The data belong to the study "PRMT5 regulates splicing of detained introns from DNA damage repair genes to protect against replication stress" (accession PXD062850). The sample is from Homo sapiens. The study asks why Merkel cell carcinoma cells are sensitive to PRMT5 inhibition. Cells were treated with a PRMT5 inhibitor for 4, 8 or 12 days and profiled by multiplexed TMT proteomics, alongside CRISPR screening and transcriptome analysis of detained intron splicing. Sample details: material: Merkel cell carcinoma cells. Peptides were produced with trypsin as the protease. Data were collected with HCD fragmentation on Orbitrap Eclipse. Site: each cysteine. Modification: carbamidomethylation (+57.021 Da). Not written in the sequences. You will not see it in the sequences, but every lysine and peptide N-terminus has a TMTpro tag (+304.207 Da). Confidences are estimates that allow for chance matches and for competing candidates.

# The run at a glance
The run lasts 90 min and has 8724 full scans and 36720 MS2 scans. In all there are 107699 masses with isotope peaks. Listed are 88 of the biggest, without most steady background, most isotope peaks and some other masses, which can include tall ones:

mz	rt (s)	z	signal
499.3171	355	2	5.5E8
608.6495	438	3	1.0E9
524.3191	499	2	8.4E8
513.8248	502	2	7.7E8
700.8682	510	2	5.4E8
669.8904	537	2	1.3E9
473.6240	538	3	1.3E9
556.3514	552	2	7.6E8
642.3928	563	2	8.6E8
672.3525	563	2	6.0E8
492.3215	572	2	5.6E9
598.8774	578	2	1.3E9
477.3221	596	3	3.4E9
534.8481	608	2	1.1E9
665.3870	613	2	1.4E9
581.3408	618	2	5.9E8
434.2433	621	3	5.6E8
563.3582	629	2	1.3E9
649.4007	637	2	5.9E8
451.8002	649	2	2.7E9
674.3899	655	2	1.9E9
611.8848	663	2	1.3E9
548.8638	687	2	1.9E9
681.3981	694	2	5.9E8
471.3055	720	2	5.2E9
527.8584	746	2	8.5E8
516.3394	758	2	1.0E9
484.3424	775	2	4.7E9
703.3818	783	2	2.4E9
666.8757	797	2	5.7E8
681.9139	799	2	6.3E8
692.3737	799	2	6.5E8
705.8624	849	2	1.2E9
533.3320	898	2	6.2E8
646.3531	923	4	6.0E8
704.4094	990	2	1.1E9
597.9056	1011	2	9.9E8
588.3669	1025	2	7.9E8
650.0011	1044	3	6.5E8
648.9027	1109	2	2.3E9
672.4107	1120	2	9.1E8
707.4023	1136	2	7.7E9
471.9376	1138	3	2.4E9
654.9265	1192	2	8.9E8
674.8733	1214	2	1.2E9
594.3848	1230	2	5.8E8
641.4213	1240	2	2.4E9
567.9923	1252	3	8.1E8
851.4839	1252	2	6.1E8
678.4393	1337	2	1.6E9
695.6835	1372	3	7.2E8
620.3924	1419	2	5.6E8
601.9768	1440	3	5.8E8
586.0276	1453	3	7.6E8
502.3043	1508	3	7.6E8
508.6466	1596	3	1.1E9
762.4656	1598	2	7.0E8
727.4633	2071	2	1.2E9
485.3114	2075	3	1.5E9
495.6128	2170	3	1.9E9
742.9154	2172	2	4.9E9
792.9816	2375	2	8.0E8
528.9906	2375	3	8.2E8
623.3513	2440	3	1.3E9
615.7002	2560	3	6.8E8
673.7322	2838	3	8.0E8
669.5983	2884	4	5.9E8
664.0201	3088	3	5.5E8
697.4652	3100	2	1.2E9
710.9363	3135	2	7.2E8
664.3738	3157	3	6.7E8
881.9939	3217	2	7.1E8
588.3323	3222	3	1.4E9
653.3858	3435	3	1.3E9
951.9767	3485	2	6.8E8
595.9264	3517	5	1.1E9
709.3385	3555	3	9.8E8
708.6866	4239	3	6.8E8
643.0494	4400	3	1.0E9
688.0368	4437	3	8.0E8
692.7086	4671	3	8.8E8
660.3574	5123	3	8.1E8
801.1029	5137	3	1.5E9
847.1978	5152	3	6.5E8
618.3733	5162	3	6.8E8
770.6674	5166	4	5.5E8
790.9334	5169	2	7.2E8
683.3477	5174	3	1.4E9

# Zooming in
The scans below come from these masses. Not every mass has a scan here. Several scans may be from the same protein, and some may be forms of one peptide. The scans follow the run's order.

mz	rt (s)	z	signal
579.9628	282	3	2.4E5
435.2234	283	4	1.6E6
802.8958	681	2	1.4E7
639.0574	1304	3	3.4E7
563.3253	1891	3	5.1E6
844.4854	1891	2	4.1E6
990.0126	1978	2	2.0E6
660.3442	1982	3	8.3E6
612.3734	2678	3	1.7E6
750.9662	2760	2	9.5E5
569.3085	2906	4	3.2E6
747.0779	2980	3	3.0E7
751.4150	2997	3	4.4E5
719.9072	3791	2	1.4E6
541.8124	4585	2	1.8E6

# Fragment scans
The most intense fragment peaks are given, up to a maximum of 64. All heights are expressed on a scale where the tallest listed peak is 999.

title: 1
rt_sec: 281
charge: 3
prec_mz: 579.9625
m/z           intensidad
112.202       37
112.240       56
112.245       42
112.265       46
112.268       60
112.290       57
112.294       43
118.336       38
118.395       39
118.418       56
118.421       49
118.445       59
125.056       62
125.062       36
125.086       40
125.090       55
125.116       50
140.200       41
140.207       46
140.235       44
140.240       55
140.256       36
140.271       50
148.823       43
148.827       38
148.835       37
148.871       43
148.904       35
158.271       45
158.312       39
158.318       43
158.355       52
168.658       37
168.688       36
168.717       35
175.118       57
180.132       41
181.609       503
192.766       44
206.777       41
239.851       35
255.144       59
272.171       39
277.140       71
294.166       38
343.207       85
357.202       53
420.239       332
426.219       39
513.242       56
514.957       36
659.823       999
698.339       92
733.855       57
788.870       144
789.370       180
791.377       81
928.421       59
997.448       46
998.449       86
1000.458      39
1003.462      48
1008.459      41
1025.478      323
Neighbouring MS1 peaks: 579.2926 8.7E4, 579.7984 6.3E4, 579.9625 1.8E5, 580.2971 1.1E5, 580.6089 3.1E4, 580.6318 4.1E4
Peak annotations:
* 175.118 = y1 +R
* 272.171 = y2 +P
* 343.207 = y3 +A
* 928.421 = y8
* 1025.478 = y9 +P
* 513.242 = y9²⁺
* 659.823 = y11²⁺ +HR
* 420.239 = b1 +D
* 357.202 = b3²⁺ +HR
* 698.339 = b9²⁺
* 733.855 = b10²⁺ +A
* 255.144 = y2-NH3
* 1008.459 = y9-NH3
* 294.166 = internal HR
Leading candidate: DHRPPCAQEAPR
Estimated probability: 99%

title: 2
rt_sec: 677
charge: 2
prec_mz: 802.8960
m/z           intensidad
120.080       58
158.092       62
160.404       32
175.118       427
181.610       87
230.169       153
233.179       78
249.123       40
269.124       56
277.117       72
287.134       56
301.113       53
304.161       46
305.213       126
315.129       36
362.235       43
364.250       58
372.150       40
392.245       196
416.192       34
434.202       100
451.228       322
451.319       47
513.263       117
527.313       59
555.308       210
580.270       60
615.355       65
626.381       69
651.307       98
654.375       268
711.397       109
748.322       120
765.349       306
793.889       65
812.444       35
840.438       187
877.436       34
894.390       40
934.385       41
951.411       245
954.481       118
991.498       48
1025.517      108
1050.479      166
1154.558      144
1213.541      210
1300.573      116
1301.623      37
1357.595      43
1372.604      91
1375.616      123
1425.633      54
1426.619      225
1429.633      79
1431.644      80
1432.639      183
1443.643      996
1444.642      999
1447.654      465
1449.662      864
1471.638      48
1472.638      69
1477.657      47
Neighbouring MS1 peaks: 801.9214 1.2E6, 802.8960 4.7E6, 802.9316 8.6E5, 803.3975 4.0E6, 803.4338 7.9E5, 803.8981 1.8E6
Peak annotations:
* 175.118 = y1 +R
* 304.161 = y2 +E
* 451.228 = y3 +F
* 580.270 = y4 +E
* 651.307 = y5 +A
* 765.349 = y6 +N
* 894.390 = y7 +E
* 951.411 = y8 +G
* 1050.479 = y9 +V
* 1213.541 = y10 +Y
* 392.245 = b1 +S
* 555.308 = b2 +Y
* 654.375 = b3 +V
* 711.397 = b4 +G
* 840.438 = b5 +E
* 954.481 = b6 +N
* 1025.517 = b7 +A
* 1154.558 = b8 +E
* 1301.623 = b9 +F
* 158.092 = y1-NH3
* 287.134 = y2-NH3
* 434.202 = y3-NH3
* 748.322 = y6-NH3
* 934.385 = y8-NH3
* 364.250 = a1
* 527.313 = a2
* 626.381 = a3
* 812.444 = a5
* 793.889 = p-H2O²⁺
* 249.123 = internal EF-CO
* 277.117 = internal EF
* 301.113 = internal GEN
* 315.129 = internal ENA
* 372.150 = internal GENA
* 120.080 = imm F
* 305.213 = intact tag
Leading candidate: SYVGENAEFER
Estimated probability: 99%

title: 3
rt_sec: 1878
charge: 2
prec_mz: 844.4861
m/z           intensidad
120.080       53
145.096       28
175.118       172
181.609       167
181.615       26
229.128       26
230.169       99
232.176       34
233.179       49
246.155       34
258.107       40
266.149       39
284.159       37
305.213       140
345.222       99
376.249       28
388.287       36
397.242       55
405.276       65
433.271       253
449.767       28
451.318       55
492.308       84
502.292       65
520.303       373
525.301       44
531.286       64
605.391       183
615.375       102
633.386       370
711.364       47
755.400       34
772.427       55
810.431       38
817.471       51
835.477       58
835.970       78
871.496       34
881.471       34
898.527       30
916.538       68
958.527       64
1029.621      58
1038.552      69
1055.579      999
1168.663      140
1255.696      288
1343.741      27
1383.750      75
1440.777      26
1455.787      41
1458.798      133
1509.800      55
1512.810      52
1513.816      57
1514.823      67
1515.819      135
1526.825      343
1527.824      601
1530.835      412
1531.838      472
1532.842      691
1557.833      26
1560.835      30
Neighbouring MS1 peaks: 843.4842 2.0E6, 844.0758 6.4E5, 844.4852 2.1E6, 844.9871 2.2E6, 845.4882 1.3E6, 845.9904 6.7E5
Peak annotations:
* 175.118 = y1 +R
* 246.155 = y2 +A
* 345.222 = y3 +V
* 531.286 = y5 +GE
* 772.427 = y7 +LQ
* 871.496 = y8 +V
* 958.527 = y9 +S
* 1055.579 = y10 +P
* 1168.663 = y11 +I
* 1255.696 = y12 +S
* 433.271 = b1 +Q
* 520.303 = b2 +S
* 633.386 = b3 +I
* 817.471 = b5 +PS
* 916.538 = b6 +V
* 1029.621 = b7 +L
* 1343.741 = b10 +QGE
* 229.128 = y2-NH3
* 755.400 = y7-NH3
* 1038.552 = y10-NH3
* 502.292 = b2-H2O
* 615.375 = b3-H2O
* 898.527 = b6-H2O
* 405.276 = a1
* 492.308 = a2
* 605.391 = a3
* 835.477 = p-H2O²⁺
* 835.970 = p-NH3²⁺
* 266.149 = internal PSV-H2O
* 284.159 = internal PSV
* 397.242 = internal IPSV
* 525.301 = internal PSVLQ
* 305.213 = intact tag
Leading candidate: QSIPSVLQGEVAR
Estimated probability: 99%

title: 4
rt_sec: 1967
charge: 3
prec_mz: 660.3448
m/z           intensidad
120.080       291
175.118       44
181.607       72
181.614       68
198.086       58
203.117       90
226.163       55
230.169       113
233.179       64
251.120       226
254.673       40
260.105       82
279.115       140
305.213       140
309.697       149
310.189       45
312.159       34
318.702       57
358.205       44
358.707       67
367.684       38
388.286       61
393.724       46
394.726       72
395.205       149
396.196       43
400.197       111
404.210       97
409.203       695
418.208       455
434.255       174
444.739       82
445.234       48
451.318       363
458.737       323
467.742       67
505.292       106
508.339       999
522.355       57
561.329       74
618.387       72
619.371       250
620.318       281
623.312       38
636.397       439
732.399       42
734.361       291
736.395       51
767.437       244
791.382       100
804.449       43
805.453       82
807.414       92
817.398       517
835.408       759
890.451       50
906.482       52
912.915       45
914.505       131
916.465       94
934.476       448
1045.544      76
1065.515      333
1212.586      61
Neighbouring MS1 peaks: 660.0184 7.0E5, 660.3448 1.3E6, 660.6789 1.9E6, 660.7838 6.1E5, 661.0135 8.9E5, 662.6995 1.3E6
Peak annotations:
* 451.318 = y1 +K
* 226.163 = y1²⁺
* 508.339 = y2 +G
* 254.673 = y2²⁺
* 636.397 = y3 +Q
* 318.702 = y3²⁺
* 767.437 = y4 +M
* 914.505 = y5 +F
* 1045.544 = y6 +M
* 434.255 = b1 +E
* 505.292 = b2 +A
* 620.318 = b3 +D
* 734.361 = b4 +N
* 835.408 = b5 +T
* 934.476 = b6 +V
* 1065.515 = b7 +M
* 1212.586 = b8 +F
* 618.387 = y3-H2O
* 619.371 = y3-NH3
* 310.189 = y3-NH3²⁺
* 817.398 = b5-H2O
* 916.465 = b6-H2O
* 807.414 = a5
* 906.482 = a6
* 251.120 = internal MF-CO
* 260.105 = internal MQ
* 279.115 = internal MF
* 120.080 = imm F
* 305.213 = intact tag
Leading candidate: EADNTVMFMQGK
Estimated probability: 99%

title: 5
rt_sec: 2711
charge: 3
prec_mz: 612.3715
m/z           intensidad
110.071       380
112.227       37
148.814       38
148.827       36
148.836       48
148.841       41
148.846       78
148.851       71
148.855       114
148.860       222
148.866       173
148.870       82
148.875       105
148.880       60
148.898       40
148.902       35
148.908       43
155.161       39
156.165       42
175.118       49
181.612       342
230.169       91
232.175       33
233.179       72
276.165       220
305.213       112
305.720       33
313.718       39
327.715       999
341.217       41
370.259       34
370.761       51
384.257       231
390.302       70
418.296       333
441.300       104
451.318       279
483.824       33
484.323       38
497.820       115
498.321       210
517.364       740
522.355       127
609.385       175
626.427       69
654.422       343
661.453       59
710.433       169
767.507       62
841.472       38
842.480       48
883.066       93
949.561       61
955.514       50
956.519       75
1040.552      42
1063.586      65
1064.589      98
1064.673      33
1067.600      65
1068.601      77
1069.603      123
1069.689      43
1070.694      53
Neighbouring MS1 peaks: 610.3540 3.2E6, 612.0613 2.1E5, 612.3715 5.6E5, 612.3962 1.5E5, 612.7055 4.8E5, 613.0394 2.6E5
Peak annotations:
* 451.318 = y1 +K
* 522.355 = y2 +A
* 609.385 = y3 +S
* 710.433 = y4 +T
* 841.472 = y5 +M
* 955.514 = y6 +N
* 1068.601 = y7 +L
* 418.296 = b1 +I
* 517.364 = b2 +V
* 654.422 = b3 +H
* 327.715 = b3²⁺
* 767.507 = b4 +I
* 384.257 = b4²⁺
* 497.820 = b6²⁺ +LN
* 390.302 = a1
* 626.427 = a3
* 341.217 = internal ILN
* 110.071 = imm H
* 305.213 = intact tag
Leading candidate: IVHILNMTSAK
Estimated probability: 99%

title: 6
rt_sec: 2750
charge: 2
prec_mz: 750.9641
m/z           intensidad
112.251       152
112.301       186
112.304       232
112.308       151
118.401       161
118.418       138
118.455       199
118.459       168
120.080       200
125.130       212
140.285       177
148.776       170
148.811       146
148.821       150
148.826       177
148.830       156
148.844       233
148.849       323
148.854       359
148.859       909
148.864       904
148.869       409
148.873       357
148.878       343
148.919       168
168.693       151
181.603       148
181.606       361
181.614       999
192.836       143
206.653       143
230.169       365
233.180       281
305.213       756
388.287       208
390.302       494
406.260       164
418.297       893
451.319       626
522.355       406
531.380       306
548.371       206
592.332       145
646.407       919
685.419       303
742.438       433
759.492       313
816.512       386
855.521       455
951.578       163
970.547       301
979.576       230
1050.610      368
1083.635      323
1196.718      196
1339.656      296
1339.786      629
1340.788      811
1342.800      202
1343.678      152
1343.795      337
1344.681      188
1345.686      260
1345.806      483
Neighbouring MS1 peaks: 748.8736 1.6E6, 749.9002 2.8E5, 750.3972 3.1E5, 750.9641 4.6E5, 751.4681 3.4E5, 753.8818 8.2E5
Peak annotations:
* 451.319 = y1 +K
* 522.355 = y2 +A
* 685.419 = y3 +Y
* 742.438 = y4 +G
* 855.521 = y5 +L
* 970.547 = y6 +D
* 1083.635 = y7 +I
* 418.297 = b1 +I
* 531.380 = b2 +I
* 646.407 = b3 +D
* 759.492 = b4 +L
* 816.512 = b5 +G
* 979.576 = b6 +Y
* 1050.610 = b7 +A
* 390.302 = a1
* 951.578 = a6
* 305.213 = intact tag
Leading candidate: IIDLGYAK
Estimated probability: 99%

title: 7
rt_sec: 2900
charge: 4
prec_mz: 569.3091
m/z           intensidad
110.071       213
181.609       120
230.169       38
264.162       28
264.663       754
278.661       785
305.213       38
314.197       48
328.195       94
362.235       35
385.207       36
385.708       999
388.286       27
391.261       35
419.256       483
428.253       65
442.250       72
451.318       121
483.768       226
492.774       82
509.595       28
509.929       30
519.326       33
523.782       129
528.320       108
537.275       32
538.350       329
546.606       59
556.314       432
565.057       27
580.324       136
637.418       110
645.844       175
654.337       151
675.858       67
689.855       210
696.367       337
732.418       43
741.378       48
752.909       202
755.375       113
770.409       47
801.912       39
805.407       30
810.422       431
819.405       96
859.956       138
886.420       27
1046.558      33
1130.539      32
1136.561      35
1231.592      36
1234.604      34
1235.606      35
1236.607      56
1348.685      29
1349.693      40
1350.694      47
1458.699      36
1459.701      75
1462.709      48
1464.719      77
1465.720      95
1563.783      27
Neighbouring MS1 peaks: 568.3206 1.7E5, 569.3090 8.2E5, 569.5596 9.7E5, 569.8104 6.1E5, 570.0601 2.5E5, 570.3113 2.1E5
Peak annotations: no ion series assigned
Leading candidate: no peptide assigned

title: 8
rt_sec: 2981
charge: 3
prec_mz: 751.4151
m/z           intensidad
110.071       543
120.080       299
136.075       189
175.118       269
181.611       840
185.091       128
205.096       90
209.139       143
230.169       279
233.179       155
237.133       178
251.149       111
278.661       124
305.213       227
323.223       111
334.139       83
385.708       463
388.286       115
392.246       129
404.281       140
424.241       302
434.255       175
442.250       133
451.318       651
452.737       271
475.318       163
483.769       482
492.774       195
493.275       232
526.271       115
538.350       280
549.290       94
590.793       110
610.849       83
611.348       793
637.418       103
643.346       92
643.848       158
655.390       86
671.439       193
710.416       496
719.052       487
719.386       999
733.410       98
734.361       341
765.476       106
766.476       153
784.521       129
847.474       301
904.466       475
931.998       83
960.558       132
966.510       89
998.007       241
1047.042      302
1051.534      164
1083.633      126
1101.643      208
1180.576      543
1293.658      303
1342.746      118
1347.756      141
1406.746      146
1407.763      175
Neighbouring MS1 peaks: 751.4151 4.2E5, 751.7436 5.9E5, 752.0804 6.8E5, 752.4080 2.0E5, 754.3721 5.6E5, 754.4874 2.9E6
Peak annotations:
* 451.318 = y1 +K
* 538.350 = y2 +S
* 637.418 = y3 +V
* 765.476 = y4 +Q
* 278.661 = b3²⁺ +GGH
* 385.708 = b5²⁺ +VD
* 442.250 = b6²⁺ +L
* 492.774 = b7²⁺ +T
* 643.346 = b10²⁺ +MLG
* 733.410 = y11-NH3²⁺
* 483.769 = b7-H2O²⁺
* 549.290 = b8-H2O²⁺
* 110.071 = imm H
* 305.213 = intact tag
* 493.275 = b7²⁺+i
Leading candidate: GGHVDLTMLGAMQVSK
Estimated probability: 99%
Likely also present: EGENIGFEIIHVCK (3+), giving y2 611.348, y3 710.416, b4 734.361, y4 847.474, b6 904.466, y5 960.558, b7 1051.534, b8 1180.576, b9 1293.658, b10 1406.746

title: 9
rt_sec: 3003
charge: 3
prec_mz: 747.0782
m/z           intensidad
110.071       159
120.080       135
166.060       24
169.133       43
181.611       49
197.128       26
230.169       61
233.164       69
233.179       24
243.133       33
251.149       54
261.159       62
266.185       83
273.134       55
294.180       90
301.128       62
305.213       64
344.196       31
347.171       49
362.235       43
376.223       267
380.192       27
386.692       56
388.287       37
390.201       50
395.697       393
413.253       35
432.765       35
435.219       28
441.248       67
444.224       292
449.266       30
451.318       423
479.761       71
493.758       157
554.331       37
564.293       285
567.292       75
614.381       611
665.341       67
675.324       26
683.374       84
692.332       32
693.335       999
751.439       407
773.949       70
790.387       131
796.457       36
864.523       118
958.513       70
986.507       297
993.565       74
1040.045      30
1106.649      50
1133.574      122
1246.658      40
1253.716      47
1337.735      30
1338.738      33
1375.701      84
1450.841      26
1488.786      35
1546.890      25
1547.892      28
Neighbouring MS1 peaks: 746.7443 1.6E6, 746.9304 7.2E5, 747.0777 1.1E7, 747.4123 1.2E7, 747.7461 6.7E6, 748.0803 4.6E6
Peak annotations:
* 451.318 = y1 +K
* 614.381 = y2 +Y
* 751.439 = y3 +H
* 376.223 = y3²⁺
* 864.523 = y4 +I
* 432.765 = y4²⁺
* 993.565 = y5 +E
* 1106.649 = y6 +L
* 1253.716 = y7 +F
* 1546.890 = y10 +PPV
* 773.949 = y10²⁺
* 362.235 = b1 +G
* 449.266 = b2 +S
* 564.293 = b3 +D
* 693.335 = b4 +E
* 790.387 = b5 +P
* 986.507 = b7 +PV
* 1133.574 = b8 +F
* 1246.658 = b9 +L
* 1375.701 = b10 +E
* 1488.786 = b11 +I
* 675.324 = b4-H2O
* 665.341 = a4
* 958.513 = a7
* 169.133 = internal PV-CO
* 197.128 = internal PV
* 233.164 = internal FL-CO
* 243.133 = internal LE
* 251.149 = internal IH
* 261.159 = internal FL
* 273.134 = internal HY-CO
* 294.180 = internal PPV
* 301.128 = internal HY
* 344.196 = internal PVF
* 380.192 = internal EIH
* 390.201 = internal FLE
* 441.248 = internal PPVF
* 554.331 = internal PPVFL
* 683.374 = internal PPVFLE
* 110.071 = imm H
* 120.080 = imm F
* 305.213 = intact tag
* 1547.892 = y10+i
Leading candidate: GSDEPPVFLEIHYK
Estimated probability: 99%

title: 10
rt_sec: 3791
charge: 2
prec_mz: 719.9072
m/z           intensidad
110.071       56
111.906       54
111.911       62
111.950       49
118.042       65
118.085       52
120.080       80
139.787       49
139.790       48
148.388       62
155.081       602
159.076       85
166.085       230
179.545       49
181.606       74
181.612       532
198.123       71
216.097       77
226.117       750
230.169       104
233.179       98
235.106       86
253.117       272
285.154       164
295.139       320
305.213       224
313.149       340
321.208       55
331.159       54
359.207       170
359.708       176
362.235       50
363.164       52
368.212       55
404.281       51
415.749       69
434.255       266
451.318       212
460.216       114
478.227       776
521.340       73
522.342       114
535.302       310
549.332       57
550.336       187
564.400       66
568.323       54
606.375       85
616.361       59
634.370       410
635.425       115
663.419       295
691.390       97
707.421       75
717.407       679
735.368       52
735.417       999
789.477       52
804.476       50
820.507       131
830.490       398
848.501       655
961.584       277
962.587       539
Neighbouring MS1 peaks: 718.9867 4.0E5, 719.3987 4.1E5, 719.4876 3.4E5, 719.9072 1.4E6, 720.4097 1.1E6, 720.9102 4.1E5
Peak annotations:
* 166.085 = y1 +F
* 253.117 = y2 +S
* 478.227 = y5 +PGA
* 434.255 = b1 +E
* 535.302 = b2 +T
* 634.370 = b3 +V
* 735.417 = b4 +T
* 848.501 = b5 +I
* 961.584 = b6 +L
* 235.106 = y2-H2O
* 363.164 = y4-H2O
* 460.216 = y5-H2O
* 616.361 = b3-H2O
* 717.407 = b4-H2O
* 830.490 = b5-H2O
* 606.375 = a3
* 707.421 = a4
* 820.507 = a5
* 155.081 = internal PG
* 159.076 = internal AS
* 216.097 = internal GAS
* 226.117 = internal PGA
* 313.149 = internal PGAS
* 120.080 = imm F
* 305.213 = intact tag
Leading candidate: ETVTILPGASF
Estimated probability: 99%

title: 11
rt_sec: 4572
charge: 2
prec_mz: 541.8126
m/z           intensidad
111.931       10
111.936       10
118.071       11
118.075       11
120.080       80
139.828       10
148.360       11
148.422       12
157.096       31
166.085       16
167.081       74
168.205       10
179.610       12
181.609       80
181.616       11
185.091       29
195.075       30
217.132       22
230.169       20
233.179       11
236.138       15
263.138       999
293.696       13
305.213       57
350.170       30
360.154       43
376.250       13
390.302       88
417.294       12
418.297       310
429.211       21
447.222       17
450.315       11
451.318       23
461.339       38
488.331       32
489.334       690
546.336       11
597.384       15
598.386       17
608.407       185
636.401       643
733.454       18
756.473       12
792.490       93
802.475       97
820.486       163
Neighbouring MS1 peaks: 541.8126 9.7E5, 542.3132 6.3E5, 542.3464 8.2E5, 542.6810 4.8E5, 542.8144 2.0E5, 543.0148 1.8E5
Peak annotations:
* 166.085 = y1 +F
* 263.138 = y2 +P
* 350.170 = y3 +S
* 447.222 = y4 +P
* 418.297 = b1 +L
* 489.334 = b2 +A
* 636.401 = b3 +F
* 733.454 = b4 +P
* 820.486 = b5 +S
* 429.211 = y4-H2O
* 802.475 = b5-H2O
* 390.302 = a1
* 461.339 = a2
* 608.407 = a3
* 792.490 = a5
* 157.096 = internal PS-CO
* 167.081 = internal PS-H2O
* 185.091 = internal PS
* 120.080 = imm F
* 305.213 = intact tag
Leading candidate: LAFPSPF
Estimated probability: 99%

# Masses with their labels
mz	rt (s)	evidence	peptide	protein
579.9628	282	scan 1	DHRPPCAQEAPR	SQSTM1
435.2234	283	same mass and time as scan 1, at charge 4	DHRPPCAQEAPR	SQSTM1
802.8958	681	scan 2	SYVGENAEFER	OXCT1
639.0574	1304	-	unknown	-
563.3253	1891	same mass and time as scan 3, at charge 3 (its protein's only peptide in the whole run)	QSIPSVLQGEVAR	MED15 (rests on one peptide)
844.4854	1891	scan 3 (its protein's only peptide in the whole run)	QSIPSVLQGEVAR	MED15 (rests on one peptide)
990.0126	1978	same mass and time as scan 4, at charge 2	EADNTVMFMQGK	CHUK
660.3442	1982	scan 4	EADNTVMFMQGK	CHUK
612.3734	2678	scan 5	IVHILNMTSAK	CHUK
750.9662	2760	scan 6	IIDLGYAK	CHUK (or a close relative)
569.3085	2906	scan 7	unknown	-
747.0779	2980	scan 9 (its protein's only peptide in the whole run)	GSDEPPVFLEIHYK	LAP3 (rests on one peptide)
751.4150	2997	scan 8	GGHVDLTMLGAMQVSK	OXCT1
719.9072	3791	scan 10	ETVTILPGASF	OXCT1
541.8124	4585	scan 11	LAFPSPF	SQSTM1

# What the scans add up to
- Scans 1 and 11: 2 peptides of Sequestosome-1 (SQSTM1, Q13501). These scans cover residues 108-119 and 166-172 of its 440 residues.
- Scans 2, 8 and 10: 3 peptides of Succinyl-CoA:3-ketoacid coenzyme A transferase 1, mitochondrial (OXCT1, P55809). These scans cover residues 114-124, 369-379 and 391-406 of its 520 residues.
- Scans 4, 5 and 6: 3 peptides of Inhibitor of nuclear factor kappa-B kinase subunit alpha (CHUK, O15111). These scans cover residues 163-170, 312-322 and 634-645 of its 745 residues. 1 of the peptides could also come from a close relative.